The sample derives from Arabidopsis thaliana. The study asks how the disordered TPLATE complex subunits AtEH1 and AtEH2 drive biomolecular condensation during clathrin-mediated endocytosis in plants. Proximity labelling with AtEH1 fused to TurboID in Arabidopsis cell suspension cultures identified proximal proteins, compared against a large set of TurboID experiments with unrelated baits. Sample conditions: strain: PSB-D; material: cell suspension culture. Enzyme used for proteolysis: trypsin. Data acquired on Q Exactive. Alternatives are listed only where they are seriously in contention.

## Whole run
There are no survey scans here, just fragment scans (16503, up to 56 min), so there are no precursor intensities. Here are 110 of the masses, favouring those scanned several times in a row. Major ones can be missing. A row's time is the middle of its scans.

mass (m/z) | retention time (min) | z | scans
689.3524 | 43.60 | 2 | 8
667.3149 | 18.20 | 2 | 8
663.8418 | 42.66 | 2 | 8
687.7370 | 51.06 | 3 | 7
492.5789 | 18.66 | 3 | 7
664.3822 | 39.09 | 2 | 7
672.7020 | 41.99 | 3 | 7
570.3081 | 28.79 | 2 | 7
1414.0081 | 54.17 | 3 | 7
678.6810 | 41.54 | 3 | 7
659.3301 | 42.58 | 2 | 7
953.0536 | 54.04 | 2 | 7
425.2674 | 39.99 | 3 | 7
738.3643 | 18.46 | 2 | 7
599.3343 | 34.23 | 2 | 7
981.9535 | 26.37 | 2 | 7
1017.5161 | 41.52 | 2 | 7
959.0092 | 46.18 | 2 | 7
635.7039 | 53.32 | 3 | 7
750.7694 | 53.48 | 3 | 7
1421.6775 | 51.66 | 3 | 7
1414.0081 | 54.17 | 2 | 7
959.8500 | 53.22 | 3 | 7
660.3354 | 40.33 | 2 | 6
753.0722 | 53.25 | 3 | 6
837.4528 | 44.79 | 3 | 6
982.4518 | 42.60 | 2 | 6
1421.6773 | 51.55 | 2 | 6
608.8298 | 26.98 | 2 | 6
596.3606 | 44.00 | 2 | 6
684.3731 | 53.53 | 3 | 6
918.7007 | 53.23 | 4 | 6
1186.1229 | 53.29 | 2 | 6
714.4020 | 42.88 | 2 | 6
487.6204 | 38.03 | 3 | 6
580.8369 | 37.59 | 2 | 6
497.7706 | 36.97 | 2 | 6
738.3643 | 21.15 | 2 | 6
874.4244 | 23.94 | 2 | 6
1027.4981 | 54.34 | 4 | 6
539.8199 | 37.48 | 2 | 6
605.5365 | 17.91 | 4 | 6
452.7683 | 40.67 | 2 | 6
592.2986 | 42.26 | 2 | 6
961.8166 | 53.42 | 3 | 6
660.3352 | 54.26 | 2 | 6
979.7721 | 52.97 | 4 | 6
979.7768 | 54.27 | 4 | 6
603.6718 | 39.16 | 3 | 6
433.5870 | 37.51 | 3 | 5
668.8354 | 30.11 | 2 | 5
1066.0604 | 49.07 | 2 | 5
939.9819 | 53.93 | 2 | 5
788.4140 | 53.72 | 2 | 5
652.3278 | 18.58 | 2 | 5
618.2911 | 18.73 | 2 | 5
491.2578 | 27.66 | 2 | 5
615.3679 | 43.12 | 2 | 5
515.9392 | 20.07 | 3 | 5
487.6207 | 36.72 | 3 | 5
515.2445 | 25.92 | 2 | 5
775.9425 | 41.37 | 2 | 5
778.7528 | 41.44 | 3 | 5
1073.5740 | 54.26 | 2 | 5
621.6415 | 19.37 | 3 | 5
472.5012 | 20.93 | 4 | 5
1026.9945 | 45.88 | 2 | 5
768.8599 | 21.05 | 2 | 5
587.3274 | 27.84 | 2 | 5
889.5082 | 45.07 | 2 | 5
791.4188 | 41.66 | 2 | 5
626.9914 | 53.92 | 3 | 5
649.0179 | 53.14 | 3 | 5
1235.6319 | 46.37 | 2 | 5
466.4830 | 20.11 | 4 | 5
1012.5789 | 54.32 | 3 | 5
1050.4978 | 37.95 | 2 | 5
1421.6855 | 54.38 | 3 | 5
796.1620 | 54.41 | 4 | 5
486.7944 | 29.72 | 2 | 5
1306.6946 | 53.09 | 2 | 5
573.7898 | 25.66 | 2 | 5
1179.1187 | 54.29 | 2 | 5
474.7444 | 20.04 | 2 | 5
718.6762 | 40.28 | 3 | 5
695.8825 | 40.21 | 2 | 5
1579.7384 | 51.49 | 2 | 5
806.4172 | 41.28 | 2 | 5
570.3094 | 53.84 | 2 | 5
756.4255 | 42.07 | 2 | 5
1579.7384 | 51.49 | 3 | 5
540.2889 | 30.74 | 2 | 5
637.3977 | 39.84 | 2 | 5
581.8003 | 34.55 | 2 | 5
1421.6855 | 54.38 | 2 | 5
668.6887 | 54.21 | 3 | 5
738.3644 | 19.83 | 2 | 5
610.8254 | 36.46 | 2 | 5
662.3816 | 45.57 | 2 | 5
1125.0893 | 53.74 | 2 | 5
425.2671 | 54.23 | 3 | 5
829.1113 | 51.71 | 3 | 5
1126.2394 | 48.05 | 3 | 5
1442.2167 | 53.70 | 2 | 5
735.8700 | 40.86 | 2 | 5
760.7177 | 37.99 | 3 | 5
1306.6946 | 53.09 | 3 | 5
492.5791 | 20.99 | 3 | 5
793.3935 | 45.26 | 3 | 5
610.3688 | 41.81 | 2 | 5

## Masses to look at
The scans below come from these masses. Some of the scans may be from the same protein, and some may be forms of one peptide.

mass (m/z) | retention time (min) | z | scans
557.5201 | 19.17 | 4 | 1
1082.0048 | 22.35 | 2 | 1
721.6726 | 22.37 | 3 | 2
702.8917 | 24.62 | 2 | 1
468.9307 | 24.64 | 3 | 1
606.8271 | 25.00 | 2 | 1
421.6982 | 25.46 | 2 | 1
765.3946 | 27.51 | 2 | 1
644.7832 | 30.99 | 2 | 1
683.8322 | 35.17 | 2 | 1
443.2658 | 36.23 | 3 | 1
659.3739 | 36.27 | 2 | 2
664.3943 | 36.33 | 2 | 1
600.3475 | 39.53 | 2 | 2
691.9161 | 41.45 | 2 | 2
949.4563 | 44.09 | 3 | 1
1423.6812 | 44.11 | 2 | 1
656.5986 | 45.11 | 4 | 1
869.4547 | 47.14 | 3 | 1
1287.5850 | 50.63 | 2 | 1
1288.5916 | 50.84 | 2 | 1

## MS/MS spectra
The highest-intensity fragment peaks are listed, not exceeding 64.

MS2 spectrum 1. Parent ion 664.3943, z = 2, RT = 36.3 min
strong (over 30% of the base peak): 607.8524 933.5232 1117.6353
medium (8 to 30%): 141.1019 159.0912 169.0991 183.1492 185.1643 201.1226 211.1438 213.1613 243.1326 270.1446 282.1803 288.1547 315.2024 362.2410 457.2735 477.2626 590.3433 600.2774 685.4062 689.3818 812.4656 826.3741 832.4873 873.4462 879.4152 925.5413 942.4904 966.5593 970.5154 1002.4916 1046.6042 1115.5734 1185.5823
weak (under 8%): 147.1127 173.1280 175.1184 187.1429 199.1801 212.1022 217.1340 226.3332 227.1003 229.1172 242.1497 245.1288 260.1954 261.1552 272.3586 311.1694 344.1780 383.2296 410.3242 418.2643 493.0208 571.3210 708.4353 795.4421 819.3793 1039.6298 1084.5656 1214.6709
Fragment assignments: y1+ 147.1127; y3+ 362.2410; y4+ 477.2626; y5+ 590.3433; y7+ 832.4873; y8+ 933.5232; y9+ 1046.6042; y10+ 1117.6353; y11++ 607.8524; b2+ 211.1438; b3+ 282.1803; b9+ 966.5593; a2+ 183.1492; int. ITE 344.1780; int. PAIT 383.2296
Match: IPAITEILDSKK
ID confidence: very high

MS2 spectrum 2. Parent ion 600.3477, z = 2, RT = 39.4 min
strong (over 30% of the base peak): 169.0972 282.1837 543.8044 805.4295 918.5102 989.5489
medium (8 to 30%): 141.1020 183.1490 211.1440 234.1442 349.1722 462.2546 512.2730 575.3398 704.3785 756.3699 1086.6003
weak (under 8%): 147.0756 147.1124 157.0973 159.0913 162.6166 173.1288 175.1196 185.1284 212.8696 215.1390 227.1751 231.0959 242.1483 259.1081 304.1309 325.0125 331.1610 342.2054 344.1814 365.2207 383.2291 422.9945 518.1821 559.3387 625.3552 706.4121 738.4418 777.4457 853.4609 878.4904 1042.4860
Relative to scan 1, the neutral mass is about 128.09 Da lighter. Recurring here: that scan's b2+, b3+ and y1+. Shifted by that mass: that scan's y3+ to 234.1442 (y2+ here), y4+ to 349.1722 (y3+ here), y5+ to 462.2546 (y4+ here), y7+ to 704.3785 (y6+ here), y8+ to 805.4295 (y7+ here).
Fragment assignments: y1+ 147.1124; y2+ 234.1442; y3+ 349.1722; y4+ 462.2546; y5+ 575.3398; y6+ 704.3785; y7+ 805.4295; y8+ 918.5102; y9+ 989.5489; y10+ 1086.6003; y10++ 543.8044; b2+ 211.1440; b3+ 282.1837; b6+ 625.3552; b7+ 738.4418; y3-H2O+ 331.1610; y6-NH3++ 344.1814; a2+ 183.1490; int. PA-CO 141.1020; int. PA 169.0972; int. AI 185.1284; int. IT 215.1390; int. IL 227.1751; int. TE 231.0959; int. PAIT 383.2291; int. PAITE 512.2730
Match: IPAITEILDSK
ID confidence: very high

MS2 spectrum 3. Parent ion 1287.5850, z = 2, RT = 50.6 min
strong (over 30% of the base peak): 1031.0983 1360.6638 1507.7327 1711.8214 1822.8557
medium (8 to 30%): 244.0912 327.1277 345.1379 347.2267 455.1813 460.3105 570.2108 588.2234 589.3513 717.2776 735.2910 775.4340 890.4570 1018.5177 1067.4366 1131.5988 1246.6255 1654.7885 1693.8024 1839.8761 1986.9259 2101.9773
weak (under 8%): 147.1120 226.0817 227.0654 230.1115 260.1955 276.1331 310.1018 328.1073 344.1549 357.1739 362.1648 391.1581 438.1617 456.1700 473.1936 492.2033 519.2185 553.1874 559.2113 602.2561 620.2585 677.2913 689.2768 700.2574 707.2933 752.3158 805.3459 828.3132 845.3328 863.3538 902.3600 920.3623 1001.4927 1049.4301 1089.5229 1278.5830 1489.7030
Fragment assignments: y1+ 147.1120; y2+ 260.1955; y3+ 347.2267; y4+ 460.3105; y5+ 589.3513; y6+ 775.4340; y7+ 890.4570; y8+ 1018.5177; y9+ 1131.5988; y10+ 1246.6255; y11+ 1360.6638; y12+ 1507.7327; y13+ 1654.7885; y14+ 1711.8214; y15+ 1839.8761; y17+ 2101.9773; b2+ 244.0912; b3+ 345.1379; b4+ 473.1936; b5+ 588.2234; b6+ 735.2910; b7+ 863.3538; b8+ 920.3623; b9+ 1067.4366; y8-NH3+ 1001.4927; y14-H2O+ 1693.8024; y15-NH3+ 1822.8557; b2-H2O+ 226.0817; b2-NH3+ 227.0654; b3-H2O+ 327.1277; b4-H2O+ 455.1813; b4-NH3+ 456.1700; b5-H2O+ 570.2108; b6-H2O+ 717.2776; b7-H2O+ 845.3328; b8-H2O+ 902.3600; b9-H2O+ 1049.4301; a6+ 707.2933; precursor-H2O++ 1278.5830; int. QT 230.1115; int. FQ 276.1331; int. DLQ 357.1739; int. QDF 391.1581; int. TQDF 492.2033; int. QDFQ 519.2185; int. QDWE 559.2113
Match: DQTQDFQGFFNDLQDWELSLK
ID confidence: high

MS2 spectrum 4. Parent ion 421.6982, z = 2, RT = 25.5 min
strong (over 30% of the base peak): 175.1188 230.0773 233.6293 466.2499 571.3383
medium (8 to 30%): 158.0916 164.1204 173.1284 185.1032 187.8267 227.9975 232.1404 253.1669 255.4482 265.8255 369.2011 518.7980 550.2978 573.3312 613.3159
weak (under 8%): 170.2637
Fragment assignments: nothing assigned
Match: unidentified

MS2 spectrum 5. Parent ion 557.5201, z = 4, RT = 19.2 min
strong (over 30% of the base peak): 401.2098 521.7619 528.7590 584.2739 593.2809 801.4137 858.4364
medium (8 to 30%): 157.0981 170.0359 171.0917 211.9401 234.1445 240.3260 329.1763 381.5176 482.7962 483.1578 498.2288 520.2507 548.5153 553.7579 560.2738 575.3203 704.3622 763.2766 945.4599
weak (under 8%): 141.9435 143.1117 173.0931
Fragment assignments: y2+ 234.1445; y5+ 575.3203; y6+ 704.3622; y7+ 801.4137; y7++ 401.2098; y8+ 858.4364; y9+ 945.4599; y10++ 521.7619; b3+ 329.1763; b11++ 593.2809; b10-H2O++ 520.2507; b11-H2O++ 584.2739; a2+ 173.0931
Match: EAKPSDRN(deam)GTQPSGPENQVSK
ID confidence: moderate
Alternatives: EAKPSDRNGTQ(deam)PSGPENQVSK, very low

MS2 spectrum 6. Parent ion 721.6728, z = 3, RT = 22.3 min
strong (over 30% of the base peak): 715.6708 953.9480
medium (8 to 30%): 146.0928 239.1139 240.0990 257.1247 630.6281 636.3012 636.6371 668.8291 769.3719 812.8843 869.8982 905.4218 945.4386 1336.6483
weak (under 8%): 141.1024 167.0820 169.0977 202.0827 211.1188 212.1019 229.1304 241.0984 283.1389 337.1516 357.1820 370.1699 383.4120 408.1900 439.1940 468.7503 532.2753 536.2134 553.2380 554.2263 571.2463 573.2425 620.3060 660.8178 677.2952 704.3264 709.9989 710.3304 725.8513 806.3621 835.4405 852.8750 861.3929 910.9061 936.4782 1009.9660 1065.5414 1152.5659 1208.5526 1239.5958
Fragment assignments: y6+ 532.2753; y8+ 835.4405; y9++ 468.7503; y10+ 1065.5414; y11+ 1152.5659; y12+ 1239.5958; y12++ 620.3060; y13+ 1336.6483; y13++ 668.8291; y14++ 725.8513; y15++ 769.3719; y16++ 812.8843; y17++ 869.8982; y18++ 905.4218; y19++ 953.9480; y19+++ 636.3012; b2+ 257.1247; y17-NH3++ 861.3929; y19-NH3++ 945.4386; b2-H2O+ 239.1139; b2-NH3+ 240.0990; b3-NH3+ 337.1516; b4-NH3+ 408.1900; a2+ 229.1304; precursor-H2O+++ 715.6708; int. PA-CO 141.1024; int. PA 169.0977; int. NS 202.0827; int. NP 212.1019; int. PAN 283.1389; int. PANS 370.1699; int. PANSSN 571.2463; y19+++ 13C 636.6371
Match: QQPANSSNPSSETFRPSGSGK
ID confidence: very high

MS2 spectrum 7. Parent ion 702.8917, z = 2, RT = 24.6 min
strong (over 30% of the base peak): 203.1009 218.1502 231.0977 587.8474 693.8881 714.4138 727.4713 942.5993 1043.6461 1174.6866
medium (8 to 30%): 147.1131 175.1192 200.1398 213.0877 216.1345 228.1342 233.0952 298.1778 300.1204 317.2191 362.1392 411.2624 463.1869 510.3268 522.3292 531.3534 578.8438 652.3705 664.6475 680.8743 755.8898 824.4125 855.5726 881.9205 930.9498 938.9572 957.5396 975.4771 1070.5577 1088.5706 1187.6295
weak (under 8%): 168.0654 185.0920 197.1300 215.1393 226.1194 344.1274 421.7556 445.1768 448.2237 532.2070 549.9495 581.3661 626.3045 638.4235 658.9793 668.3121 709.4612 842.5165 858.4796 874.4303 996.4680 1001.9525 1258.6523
Fragment assignments: y1+ 147.1131; y2+ 218.1502; y3+ 317.2191; y5+ 531.3534; y7+ 727.4713; y8+ 855.5726; y9+ 942.5993; y10+ 1043.6461; y10++ 522.3292; y11+ 1174.6866; y11++ 587.8474; y12++ 652.3705; b2+ 231.0977; b3+ 362.1392; b4+ 463.1869; b8+ 874.4303; b9+ 975.4771; b10+ 1088.5706; b11+ 1187.6295; y2-H2O+ 200.1398; y7-H2O+ 709.4612; y11-H2O++ 578.8438; b2-H2O+ 213.0877; b3-H2O+ 344.1274; b4-H2O+ 445.1768; b5-H2O+ 532.2070; b10-H2O+ 1070.5577; a2+ 203.1009; precursor-H2O++ 693.8881; int. PV 197.1300; int. TL 215.1393; int. SK 216.1345; int. MT 233.0952; int. PVT 298.1778; int. PVTL 411.2624; int. MTSK 448.2237; int. PVTLV 510.3268; int. PVTLVA 581.3661
Match: TEMTSKPVTLVAK
ID confidence: very high

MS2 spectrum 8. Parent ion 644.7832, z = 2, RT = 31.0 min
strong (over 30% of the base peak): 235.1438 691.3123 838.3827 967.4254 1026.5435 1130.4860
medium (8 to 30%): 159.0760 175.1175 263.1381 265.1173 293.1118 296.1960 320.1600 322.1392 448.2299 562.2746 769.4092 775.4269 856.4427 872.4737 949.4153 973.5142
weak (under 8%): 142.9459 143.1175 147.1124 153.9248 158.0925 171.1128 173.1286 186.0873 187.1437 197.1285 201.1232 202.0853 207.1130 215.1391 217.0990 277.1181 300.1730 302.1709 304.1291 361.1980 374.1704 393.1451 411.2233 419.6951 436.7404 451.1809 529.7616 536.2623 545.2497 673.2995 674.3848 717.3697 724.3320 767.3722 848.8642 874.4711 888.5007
Fragment assignments: y1+ 175.1175; y2+ 361.1980; y3+ 448.2299; y4+ 562.2746; y5+ 691.3123; y6+ 838.3827; y6++ 419.6951; y7+ 967.4254; y8+ 1130.4860; b2+ 159.0760; b3+ 322.1392; b4+ 451.1809; y1-NH3+ 158.0925; y4-NH3+ 545.2497; y5-H2O+ 673.2995; y7-H2O+ 949.4153; b3-H2O+ 304.1291; int. YE-CO 265.1173; int. EF 277.1181; int. YE 293.1118
Match: SAYEFENSWR
ID confidence: very high
Likely interfering peptide: YVGLSSTGITYK (2+, m/z 644.84): y1+ 147.1124; b2+ 263.1381; b3+ 320.1600; y3+ 411.2233; y7+ 769.4092; y8+ 856.4427; y10+ 1026.5435

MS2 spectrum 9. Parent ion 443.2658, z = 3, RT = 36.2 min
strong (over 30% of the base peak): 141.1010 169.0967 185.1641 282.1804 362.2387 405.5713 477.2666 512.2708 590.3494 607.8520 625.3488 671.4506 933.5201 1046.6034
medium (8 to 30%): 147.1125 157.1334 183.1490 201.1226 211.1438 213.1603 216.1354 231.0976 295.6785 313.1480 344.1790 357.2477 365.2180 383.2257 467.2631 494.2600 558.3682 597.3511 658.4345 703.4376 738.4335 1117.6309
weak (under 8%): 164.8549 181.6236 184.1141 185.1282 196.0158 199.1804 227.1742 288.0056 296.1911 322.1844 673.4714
Same neutral mass as scan 1, at another charge and at about the same time. The peaks in common include scan 1's y1+, y3+, y4+, y5+, y8+, y9+, y10+ and y11++.
Fragment assignments: y1+ 147.1125; y3+ 362.2387; y3++ 181.6236; y4+ 477.2666; y5+ 590.3494; y5++ 295.6785; y6+ 703.4376; y8+ 933.5201; y8++ 467.2631; y9+ 1046.6034; y10+ 1117.6309; y11++ 607.8520; y11+++ 405.5713; b2+ 211.1438; b3+ 282.1804; b6+ 625.3488; b7+ 738.4335; a2+ 183.1490; int. PA-CO 141.1010; int. AI-CO 157.1334; int. PA 169.0967; int. AI 185.1282; int. IL-CO 199.1804; int. SK 216.1354; int. IL 227.1742; int. TE 231.0976; int. ITE 344.1790; int. PAIT 383.2257; int. PAITE 512.2708
Match: IPAITEILDSKK
ID confidence: very high

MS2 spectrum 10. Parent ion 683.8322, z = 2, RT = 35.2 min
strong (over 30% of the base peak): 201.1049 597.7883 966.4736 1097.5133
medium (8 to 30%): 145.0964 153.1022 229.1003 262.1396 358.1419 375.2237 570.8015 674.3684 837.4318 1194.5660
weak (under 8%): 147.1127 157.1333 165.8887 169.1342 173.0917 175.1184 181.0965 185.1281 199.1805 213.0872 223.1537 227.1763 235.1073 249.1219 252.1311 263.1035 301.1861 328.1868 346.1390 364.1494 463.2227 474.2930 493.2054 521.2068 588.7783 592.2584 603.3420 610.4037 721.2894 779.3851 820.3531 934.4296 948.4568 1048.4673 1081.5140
Fragment assignments: y1+ 147.1127; y2+ 262.1396; y3+ 375.2237; y4+ 474.2930; y5+ 603.3420; y6+ 674.3684; y7+ 837.4318; y8+ 966.4736; y9+ 1097.5133; y10+ 1194.5660; y10++ 597.7883; b2+ 173.0917; y8-H2O+ 948.4568; y10-H2O++ 588.7783; b3-H2O+ 252.1311; a2+ 145.0964; int. PM-CO 201.1049; int. PM 229.1003; int. YA 235.1073; int. VLD 328.1868; int. EYA-H2O 346.1390; int. PME 358.1419; int. EYA 364.1494; int. PMEY 521.2068; int. PMEYAE 721.2894
Match: ATPMEYAEVLDK
ID confidence: very high

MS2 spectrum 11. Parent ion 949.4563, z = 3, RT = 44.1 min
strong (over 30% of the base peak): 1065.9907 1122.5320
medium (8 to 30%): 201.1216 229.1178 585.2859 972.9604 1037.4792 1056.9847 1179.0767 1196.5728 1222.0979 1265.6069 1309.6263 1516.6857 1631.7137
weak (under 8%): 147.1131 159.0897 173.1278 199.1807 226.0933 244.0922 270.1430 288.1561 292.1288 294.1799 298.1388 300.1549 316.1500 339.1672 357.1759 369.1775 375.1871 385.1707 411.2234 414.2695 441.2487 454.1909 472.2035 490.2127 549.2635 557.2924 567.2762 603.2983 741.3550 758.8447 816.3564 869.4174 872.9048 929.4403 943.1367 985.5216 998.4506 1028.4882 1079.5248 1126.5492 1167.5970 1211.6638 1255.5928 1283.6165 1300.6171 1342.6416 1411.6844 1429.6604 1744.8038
Fragment assignments: y1+ 147.1131; y2+ 294.1799; y3+ 441.2487; y6+ 741.3550; y7+ 869.4174; y8+ 998.4506; y9+ 1126.5492; y10+ 1255.5928; y11+ 1342.6416; y12+ 1429.6604; y13+ 1516.6857; y13++ 758.8447; y14+ 1631.7137; y14++ 816.3564; y15+ 1744.8038; y15++ 872.9048; y16++ 929.4403; y17++ 972.9604; y18++ 1037.4792; y19++ 1065.9907; y20++ 1122.5320; y21++ 1179.0767; y24++ 1309.6263; b2+ 229.1178; b3+ 316.1500; b5+ 490.2127; b6+ 603.2983; y18-H2O++ 1028.4882; y19-H2O++ 1056.9847; y24-H2O++ 1300.6171; b3-H2O+ 298.1388; b4-H2O+ 385.1707; b5-H2O+ 472.2035; b6-H2O+ 585.2859; a2+ 201.1216; a3+ 288.1561; int. NE 244.0922; int. IGE 300.1549; int. LSSS 375.1871
Match: DLSSSLIGESLLDSSSEKEQGNEFFK
ID confidence: very high

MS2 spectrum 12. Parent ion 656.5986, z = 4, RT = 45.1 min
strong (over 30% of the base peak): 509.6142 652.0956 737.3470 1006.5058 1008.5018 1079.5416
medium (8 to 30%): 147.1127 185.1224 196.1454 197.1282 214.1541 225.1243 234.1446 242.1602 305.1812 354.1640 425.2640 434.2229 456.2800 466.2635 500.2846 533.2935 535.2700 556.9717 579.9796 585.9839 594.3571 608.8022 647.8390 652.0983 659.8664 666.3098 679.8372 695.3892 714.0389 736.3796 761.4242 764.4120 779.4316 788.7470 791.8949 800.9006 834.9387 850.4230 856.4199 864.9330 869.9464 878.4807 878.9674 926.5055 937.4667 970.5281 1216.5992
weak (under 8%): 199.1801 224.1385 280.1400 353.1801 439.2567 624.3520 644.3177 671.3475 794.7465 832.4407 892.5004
Fragment assignments: y1+ 147.1127; y2+ 234.1446; y3+ 305.1812; y4+ 434.2229; y5+ 535.2700; y6+ 666.3098; y7+ 737.3470; y8+ 850.4230; y9+ 937.4667; y10+ 1008.5018; y11+ 1079.5416; y12+ 1216.5992; y12++ 608.8022; y13++ 644.3177; y14++ 679.8372; y15++ 736.3796; y16++ 800.9006; y17++ 864.9330; y20++ 1006.5058; y21+++ 714.0389; y23+++ 794.7465; y24+++ 832.4407; y16-H2O++ 791.8949; y17-NH3++ 856.4199; b2-H2O+ 224.1385; b2-NH3+ 225.1243; b3-H2O+ 353.1801; b3-NH3+ 354.1640; b4-H2O+ 466.2635; b5-H2O+ 594.3571; b7-NH3+ 779.4316; b8-H2O++ 439.2567; b11-H2O++ 624.3520; b12-H2O++ 659.8664; b13-H2O++ 695.3892; b14-NH3++ 764.4120; b17-NH3++ 878.9674; b19-H2O++ 970.5281; a2+ 214.1541; precursor-H2O++++ 652.0956; int. AAH 280.1400
Match: QLELKPSVQELAAHAASLAMTEASK
ID confidence: very high

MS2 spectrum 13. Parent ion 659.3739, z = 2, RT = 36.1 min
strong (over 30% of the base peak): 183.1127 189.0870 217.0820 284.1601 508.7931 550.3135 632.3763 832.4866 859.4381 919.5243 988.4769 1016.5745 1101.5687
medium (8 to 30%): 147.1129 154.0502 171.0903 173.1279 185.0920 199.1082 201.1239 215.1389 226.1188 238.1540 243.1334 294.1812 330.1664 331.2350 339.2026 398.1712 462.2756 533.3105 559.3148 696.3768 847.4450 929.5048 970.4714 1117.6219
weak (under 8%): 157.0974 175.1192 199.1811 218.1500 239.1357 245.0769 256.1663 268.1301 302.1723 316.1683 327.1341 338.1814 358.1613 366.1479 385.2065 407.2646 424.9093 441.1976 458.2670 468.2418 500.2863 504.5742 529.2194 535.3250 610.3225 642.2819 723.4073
Fragment assignments: y1+ 147.1129; y2+ 294.1812; y3+ 407.2646; y4+ 535.3250; y5+ 632.3763; y7+ 832.4866; y8+ 919.5243; y9+ 1016.5745; y9++ 508.7931; y10+ 1117.6219; y10++ 559.3148; b2+ 201.1239; b3+ 302.1723; y9-NH3++ 500.2863; y10-H2O++ 550.3135; b2-H2O+ 183.1127; b3-H2O+ 284.1601; b5-H2O+ 468.2418; a2+ 173.1279; int. PS-CO 157.0974; int. PS 185.0920; int. TP 199.1082; int. PQ 226.1188; int. LPQ 339.2026; int. PSSL 385.2065; int. PSSLPQ 610.3225
Match: VTTPSSLPQIFK
ID confidence: very high
Likely interfering peptide: SEIEYYAMLAK (2+, m/z 659.32): b2+ 217.0820; y2+ 218.1500; b3+ 330.1664; y3+ 331.2350; y4+ 462.2756; y5+ 533.3105; y6+ 696.3768; y7+ 859.4381; y8+ 988.4769; y9+ 1101.5687

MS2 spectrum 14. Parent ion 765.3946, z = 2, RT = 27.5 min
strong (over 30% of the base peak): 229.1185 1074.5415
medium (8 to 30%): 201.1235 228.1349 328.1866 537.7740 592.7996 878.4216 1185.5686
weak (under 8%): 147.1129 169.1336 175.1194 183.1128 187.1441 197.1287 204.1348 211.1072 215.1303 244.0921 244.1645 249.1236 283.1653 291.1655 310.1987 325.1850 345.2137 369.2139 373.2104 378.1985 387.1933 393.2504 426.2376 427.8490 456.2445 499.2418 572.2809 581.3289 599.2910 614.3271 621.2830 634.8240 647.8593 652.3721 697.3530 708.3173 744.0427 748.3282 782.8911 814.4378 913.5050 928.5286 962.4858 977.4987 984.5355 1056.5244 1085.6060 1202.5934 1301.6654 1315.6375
Fragment assignments: y1+ 147.1129; y2+ 204.1348; y3+ 291.1655; y4+ 378.1985; y6+ 621.2830; y7+ 708.3173; y9+ 878.4216; y10+ 977.4987; y11+ 1074.5415; y11++ 537.7740; y12+ 1202.5934; y13+ 1301.6654; b2+ 229.1185; b3+ 328.1866; b4+ 456.2445; b6+ 652.3721; y11-H2O+ 1056.5244; y12-NH3+ 1185.5686; y12-H2O++ 592.7996; b2-H2O+ 211.1072; a2+ 201.1235; int. PV-CO 169.1336; int. PV 197.1287; int. VQ 228.1349; int. NE 244.0921; int. VQP 325.1850
Match: DIVQPVLGSNESSGK
ID confidence: very high

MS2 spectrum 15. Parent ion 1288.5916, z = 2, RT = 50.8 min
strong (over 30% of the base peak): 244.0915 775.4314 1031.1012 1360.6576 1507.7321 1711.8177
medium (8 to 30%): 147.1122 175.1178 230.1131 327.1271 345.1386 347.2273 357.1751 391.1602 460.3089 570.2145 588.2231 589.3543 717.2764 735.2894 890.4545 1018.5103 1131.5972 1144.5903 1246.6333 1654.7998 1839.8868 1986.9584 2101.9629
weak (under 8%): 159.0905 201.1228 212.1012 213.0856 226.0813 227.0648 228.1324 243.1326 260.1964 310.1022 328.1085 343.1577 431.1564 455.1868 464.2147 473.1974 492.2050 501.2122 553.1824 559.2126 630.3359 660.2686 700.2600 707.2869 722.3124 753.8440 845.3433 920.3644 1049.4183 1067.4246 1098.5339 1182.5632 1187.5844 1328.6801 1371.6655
Fragment assignments: y1+ 147.1122; y2+ 260.1964; y3+ 347.2273; y4+ 460.3089; y5+ 589.3543; y6+ 775.4314; y7+ 890.4545; y8+ 1018.5103; y9+ 1131.5972; y10+ 1246.6333; y11+ 1360.6576; y12+ 1507.7321; y13+ 1654.7998; y14+ 1711.8177; y15+ 1839.8868; y16+ 1986.9584; y17+ 2101.9629; b2+ 244.0915; b3+ 345.1386; b4+ 473.1974; b5+ 588.2231; b6+ 735.2894; b8+ 920.3644; b9+ 1067.4246; b2-H2O+ 226.0813; b2-NH3+ 227.0648; b3-H2O+ 327.1271; b3-NH3+ 328.1085; b4-H2O+ 455.1868; b5-H2O+ 570.2145; b6-H2O+ 717.2764; b7-H2O+ 845.3433; b9-H2O+ 1049.4183; int. LS 201.1228; int. QT-H2O 212.1012; int. QT 230.1131; int. EL 243.1326; int. NDL 343.1577; int. DLQ 357.1751; int. QDF 391.1602; int. DWE 431.1564; int. TQDF 492.2050; int. QDWE 559.2126; imm W 159.0905
Match: DQTQDFQGFFNDLQDWELSLK isolated at M+2
ID confidence: very high

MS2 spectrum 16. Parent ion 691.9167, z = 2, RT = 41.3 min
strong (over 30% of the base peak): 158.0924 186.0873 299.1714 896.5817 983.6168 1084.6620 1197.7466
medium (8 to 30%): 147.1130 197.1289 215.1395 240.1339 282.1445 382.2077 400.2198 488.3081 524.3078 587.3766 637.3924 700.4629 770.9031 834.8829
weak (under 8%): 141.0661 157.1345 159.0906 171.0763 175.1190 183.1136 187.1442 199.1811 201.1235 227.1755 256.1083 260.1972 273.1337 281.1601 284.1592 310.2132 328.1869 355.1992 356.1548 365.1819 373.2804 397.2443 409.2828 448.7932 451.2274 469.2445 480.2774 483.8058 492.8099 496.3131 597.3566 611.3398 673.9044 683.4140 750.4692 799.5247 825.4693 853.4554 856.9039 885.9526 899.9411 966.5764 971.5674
Fragment assignments: y1+ 147.1130; y2+ 260.1972; y3+ 373.2804; y4+ 488.3081; y5+ 587.3766; y6+ 700.4629; y7+ 799.5247; y8+ 896.5817; y8++ 448.7932; y9+ 983.6168; y10+ 1084.6620; y11+ 1197.7466; b2+ 186.0873; b3+ 299.1714; b4+ 400.2198; b3-H2O+ 281.1601; b3-NH3+ 282.1445; b4-H2O+ 382.2077; b5-H2O+ 469.2445; a2+ 158.0924; int. LT-CO 187.1442; int. PV 197.1289; int. II-CO 199.1811; int. LT 215.1395; int. II 227.1755; int. SPV 284.1592; int. PVL 310.2132; int. LVD 328.1869; int. SPVL 397.2443; int. PVLV 409.2828; int. PVLVD 524.3078; int. PVLVDI 637.3924
Match: NALTSPVLVDIIK
ID confidence: very high

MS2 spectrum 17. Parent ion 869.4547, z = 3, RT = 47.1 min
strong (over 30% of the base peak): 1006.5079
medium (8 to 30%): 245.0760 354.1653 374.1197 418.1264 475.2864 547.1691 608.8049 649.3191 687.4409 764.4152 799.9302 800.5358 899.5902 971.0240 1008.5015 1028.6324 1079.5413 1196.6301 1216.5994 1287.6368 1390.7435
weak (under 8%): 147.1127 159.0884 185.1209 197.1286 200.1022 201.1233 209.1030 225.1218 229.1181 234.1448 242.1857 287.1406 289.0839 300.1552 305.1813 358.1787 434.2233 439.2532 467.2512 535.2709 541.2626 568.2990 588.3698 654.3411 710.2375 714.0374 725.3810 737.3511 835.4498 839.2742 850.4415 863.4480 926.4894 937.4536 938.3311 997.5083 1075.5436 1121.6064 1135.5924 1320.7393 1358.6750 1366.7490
Relative to scan 12, the neutral mass is about 17.02 Da lighter. Recurring here: that scan's y7+, y8+, y9+, y10+, y11+, y12+, y12++ and y20++.
Fragment assignments: y1+ 147.1127; y2+ 234.1448; y3+ 305.1813; y4+ 434.2233; y5+ 535.2709; y7+ 737.3511; y8+ 850.4415; y9+ 937.4536; y10+ 1008.5015; y11+ 1079.5413; y12+ 1216.5994; y12++ 608.8049; y13+ 1287.6368; y14+ 1358.6750; y20++ 1006.5079; b2+ 225.1218; b3+ 354.1653; b4+ 467.2512; b10+ 1135.5924; b10++ 568.2990; b13+ 1390.7435; b14++ 764.4152; b15++ 799.9302; b16++ 835.4498; b19++ 971.0240; y4-NH3++ 209.1030; y20-H2O++ 997.5083; b18-H2O++ 926.4894; a2+ 197.1286; a4+ 439.2532; precursor-H2O+++ 863.4480; int. SL 201.1233; int. LK 242.1857; int. PSVQE 541.2626; int. PSVQEL 654.3411
Match: (pyro)-QLELKPSVQELAAHAASLAMTEASK
ID confidence: very high

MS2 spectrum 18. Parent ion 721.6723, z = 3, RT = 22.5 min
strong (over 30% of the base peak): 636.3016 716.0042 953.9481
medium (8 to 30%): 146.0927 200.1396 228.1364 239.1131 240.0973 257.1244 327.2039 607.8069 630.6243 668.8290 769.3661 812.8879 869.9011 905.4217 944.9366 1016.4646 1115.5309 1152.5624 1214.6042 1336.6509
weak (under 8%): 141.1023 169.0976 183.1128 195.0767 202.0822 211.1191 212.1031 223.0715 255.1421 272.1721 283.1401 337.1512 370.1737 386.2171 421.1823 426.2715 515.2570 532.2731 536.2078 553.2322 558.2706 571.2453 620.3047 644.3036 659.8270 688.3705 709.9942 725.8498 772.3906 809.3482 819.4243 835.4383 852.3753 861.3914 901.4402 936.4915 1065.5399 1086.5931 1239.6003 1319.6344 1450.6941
The same precursor as scan 6 and at about the same time. Recurring here: scan 6's y13++, y14++, y15++, y16++, y17++, y18++, y19++ and y19+++.
Fragment assignments: y6+ 532.2731; y7+ 688.3705; y8+ 835.4383; y9+ 936.4915; y10+ 1065.5399; y11+ 1152.5624; y12+ 1239.6003; y12++ 620.3047; y13+ 1336.6509; y13++ 668.8290; y14+ 1450.6941; y14++ 725.8498; y15++ 769.3661; y16++ 812.8879; y17++ 869.9011; y18++ 905.4217; y19++ 953.9481; y19+++ 636.3016; b2+ 257.1244; y13-NH3+ 1319.6344; y13-H2O++ 659.8270; y17-NH3++ 861.3914; y19-H2O++ 944.9366; b2-H2O+ 239.1131; b2-NH3+ 240.0973; b3-NH3+ 337.1512; b8-H2O+ 809.3482; precursor-NH3+++ 716.0042; int. PA-CO 141.1023; int. PA 169.0976; int. NS 202.0822; int. NP 212.1031; int. PAN 283.1401; int. PANS 370.1737; int. PANSSN 571.2453
Match: QQPANSSNPSSETFRPSGSGK
ID confidence: very high

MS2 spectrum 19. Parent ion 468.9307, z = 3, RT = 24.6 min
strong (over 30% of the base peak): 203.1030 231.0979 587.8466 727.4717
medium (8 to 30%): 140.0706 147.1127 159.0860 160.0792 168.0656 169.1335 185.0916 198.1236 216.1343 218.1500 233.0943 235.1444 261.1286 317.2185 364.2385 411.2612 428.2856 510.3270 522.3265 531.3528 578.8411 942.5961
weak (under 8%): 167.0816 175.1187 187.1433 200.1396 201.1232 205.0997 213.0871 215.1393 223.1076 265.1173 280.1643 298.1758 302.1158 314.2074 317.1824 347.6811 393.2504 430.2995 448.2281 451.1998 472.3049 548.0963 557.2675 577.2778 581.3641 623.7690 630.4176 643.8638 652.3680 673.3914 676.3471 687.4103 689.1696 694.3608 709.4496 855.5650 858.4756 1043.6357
Same neutral mass as scan 7, in a different charge state and at about the same time. Shared peaks include scan 7's y5+, y7+, y8+, y9+, y10+, y10++, y11++ and y12++.
Fragment assignments: y1+ 147.1127; y2+ 218.1500; y3+ 317.2185; y4+ 430.2995; y5+ 531.3528; y6+ 630.4176; y7+ 727.4717; y7++ 364.2385; y8+ 855.5650; y8++ 428.2856; y9+ 942.5961; y10+ 1043.6357; y10++ 522.3265; y11++ 587.8466; y12++ 652.3680; b2+ 231.0979; y2-H2O+ 200.1396; y2-NH3+ 201.1232; y11-H2O++ 578.8411; b2-H2O+ 213.0871; a2+ 203.1030; int. TL-CO 187.1433; int. SK-H2O 198.1236; int. MT-CO 205.0997; int. TL 215.1393; int. SK 216.1343; int. MT 233.0943; int. PVT-H2O 280.1643; int. PVT 298.1758; int. VTL 314.2074; int. TSK 317.1824; int. PVTL 411.2612; int. PVTLV 510.3270; int. PVTLVA 581.3641
Match: TEMTSKPVTLVAK
ID confidence: very high

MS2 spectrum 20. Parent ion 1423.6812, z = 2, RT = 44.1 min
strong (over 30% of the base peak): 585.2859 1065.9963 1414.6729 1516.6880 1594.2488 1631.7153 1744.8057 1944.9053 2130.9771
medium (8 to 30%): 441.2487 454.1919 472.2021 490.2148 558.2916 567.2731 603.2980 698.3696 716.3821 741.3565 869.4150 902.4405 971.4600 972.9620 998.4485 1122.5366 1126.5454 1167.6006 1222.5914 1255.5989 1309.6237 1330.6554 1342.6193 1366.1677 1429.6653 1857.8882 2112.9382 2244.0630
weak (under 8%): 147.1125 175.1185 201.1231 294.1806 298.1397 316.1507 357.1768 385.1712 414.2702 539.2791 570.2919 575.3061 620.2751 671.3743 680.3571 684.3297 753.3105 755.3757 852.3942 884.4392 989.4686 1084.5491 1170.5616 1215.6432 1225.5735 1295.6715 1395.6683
Same neutral mass as scan 11, at another charge and at about the same time. Recurring here: scan 11's y12+, y13+, y14+, y15+, y17++, y19++, y20++ and y24++.
Fragment assignments: y1+ 147.1125; y2+ 294.1806; y3+ 441.2487; y4+ 570.2919; y5+ 684.3297; y6+ 741.3565; y7+ 869.4150; y8+ 998.4485; y9+ 1126.5454; y10+ 1255.5989; y11+ 1342.6193; y12+ 1429.6653; y13+ 1516.6880; y14+ 1631.7153; y15+ 1744.8057; y16+ 1857.8882; y17+ 1944.9053; y17++ 972.9620; y19+ 2130.9771; y19++ 1065.9963; y20+ 2244.0630; y20++ 1122.5366; y22++ 1222.5914; y24++ 1309.6237; y25++ 1366.1677; b3+ 316.1507; b5+ 490.2148; b6+ 603.2980; b7+ 716.3821; b9+ 902.4405; b10+ 989.4686; b12+ 1215.6432; y7-NH3+ 852.3942; y21-NH3++ 1170.5616; b3-H2O+ 298.1397; b4-H2O+ 385.1712; b5-H2O+ 472.2021; b6-H2O+ 585.2859; b7-H2O+ 698.3696; b9-H2O+ 884.4392; b10-H2O+ 971.4600; b11-H2O+ 1084.5491; a2+ 201.1231; a6+ 575.3061; precursor-H2O++ 1414.6729
Match: DLSSSLIGESLLDSSSEKEQGNEFFK
ID confidence: very high

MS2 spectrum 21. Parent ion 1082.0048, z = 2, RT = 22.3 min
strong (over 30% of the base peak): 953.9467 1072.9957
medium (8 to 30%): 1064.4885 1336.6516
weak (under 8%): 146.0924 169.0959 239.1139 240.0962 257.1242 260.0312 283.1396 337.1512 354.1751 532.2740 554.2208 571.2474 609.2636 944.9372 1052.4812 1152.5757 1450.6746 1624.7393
The same neutral mass as scan 18, in a different charge state and at about the same time. The peaks in common include that scan's b2+, y6+, y11+, y13+, y14+ and y19++.
Fragment assignments: y6+ 532.2740; y11+ 1152.5757; y13+ 1336.6516; y14+ 1450.6746; y16+ 1624.7393; y19++ 953.9467; b2+ 257.1242; b3+ 354.1751; y19-H2O++ 944.9372; b2-H2O+ 239.1139; b2-NH3+ 240.0962; b3-NH3+ 337.1512; b6-NH3+ 609.2636; precursor-H2O++ 1072.9957; int. PA 169.0959; int. PAN 283.1396; int. PANSSN 571.2474
Match: QQPANSSNPSSETFRPSGSGK
ID confidence: high

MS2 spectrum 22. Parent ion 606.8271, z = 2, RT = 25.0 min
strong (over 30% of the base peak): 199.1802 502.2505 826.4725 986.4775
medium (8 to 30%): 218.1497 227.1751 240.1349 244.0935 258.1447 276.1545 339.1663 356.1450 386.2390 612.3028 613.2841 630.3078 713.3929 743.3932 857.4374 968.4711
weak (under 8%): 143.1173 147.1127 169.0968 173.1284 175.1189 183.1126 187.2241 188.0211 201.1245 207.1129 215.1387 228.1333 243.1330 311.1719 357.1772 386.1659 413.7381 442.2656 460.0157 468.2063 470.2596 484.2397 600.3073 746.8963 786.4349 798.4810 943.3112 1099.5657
Fragment assignments: y1+ 147.1127; y2+ 276.1545; y4+ 502.2505; y5+ 630.3078; y6+ 743.3932; y7+ 857.4374; y8+ 986.4775; y9+ 1099.5657; b2+ 227.1751; b4+ 470.2596; y2-H2O+ 258.1447; y4-H2O+ 484.2397; y5-H2O+ 612.3028; y5-NH3+ 613.2841; y8-H2O+ 968.4711; a2+ 199.1802; a4+ 442.2656; int. IE-CO 215.1387; int. NI 228.1333; int. IE 243.1330; int. EN 244.0935; int. IEN-H2O 339.1663; int. PEE 356.1450; int. IEN 357.1772
Match: LIENIQPEEK
ID confidence: very high

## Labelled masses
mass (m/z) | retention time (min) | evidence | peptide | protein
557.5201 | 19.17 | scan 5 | EAKPSDRN(deam)GTQPSGPENQVSK (uncertain) | TPR5 (A0A178WG02)
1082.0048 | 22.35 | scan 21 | QQPANSSNPSSETFRPSGSGK | TPR5 (A0A178WG02)
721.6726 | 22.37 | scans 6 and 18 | QQPANSSNPSSETFRPSGSGK | TPR5 (A0A178WG02)
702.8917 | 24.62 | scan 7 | TEMTSKPVTLVAK | TPR5 (A0A178WG02)
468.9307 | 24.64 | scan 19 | TEMTSKPVTLVAK | TPR5 (A0A178WG02)
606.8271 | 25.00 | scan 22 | LIENIQPEEK | TPR5 (A0A178WG02)
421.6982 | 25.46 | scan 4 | unknown | -
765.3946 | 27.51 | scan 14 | DIVQPVLGSNESSGK | TPR5 (A0A178WG02)
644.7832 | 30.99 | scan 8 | SAYEFENSWR | TPR5 (A0A178WG02)
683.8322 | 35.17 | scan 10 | ATPMEYAEVLDK | TPR5 (A0A178WG02)
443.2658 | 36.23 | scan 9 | IPAITEILDSKK | TPR5 (A0A178WG02)
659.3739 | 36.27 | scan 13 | VTTPSSLPQIFK | TPR5 (A0A178WG02)
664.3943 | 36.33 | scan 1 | IPAITEILDSKK | TPR5 (A0A178WG02)
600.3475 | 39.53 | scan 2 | IPAITEILDSK | TPR5 (A0A178WG02)
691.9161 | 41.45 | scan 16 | NALTSPVLVDIIK | TPR5 (A0A178WG02)
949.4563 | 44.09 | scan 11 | DLSSSLIGESLLDSSSEKEQGNEFFK | TPR5 (A0A178WG02)
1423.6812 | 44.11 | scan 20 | DLSSSLIGESLLDSSSEKEQGNEFFK | TPR5 (A0A178WG02)
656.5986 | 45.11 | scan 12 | QLELKPSVQELAAHAASLAMTEASK | TPR5 (A0A178WG02)
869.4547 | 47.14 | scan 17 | (pyro)-QLELKPSVQELAAHAASLAMTEASK | TPR5 (A0A178WG02)
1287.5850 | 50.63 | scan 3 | DQTQDFQGFFNDLQDWELSLK | TPR5 (A0A178WG02)
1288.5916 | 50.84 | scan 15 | DQTQDFQGFFNDLQDWELSLK isolated at M+2 | TPR5 (A0A178WG02)

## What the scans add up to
- Scans 1, 2, 3, 5, 6, 7, 8, 9, 10, 11, 12, 13, 14, 15, 16, 17, 18, 19, 20, 21 and 22: 14 peptides of TPR5 (At1g56440, A0A178WG02). These scans cover residues 11-31, 39-59, 71-96, 232-244, 248-262, 264-273, 281-292, 303-348, 355-364, 379-403 and 456-467 of its 476 residues.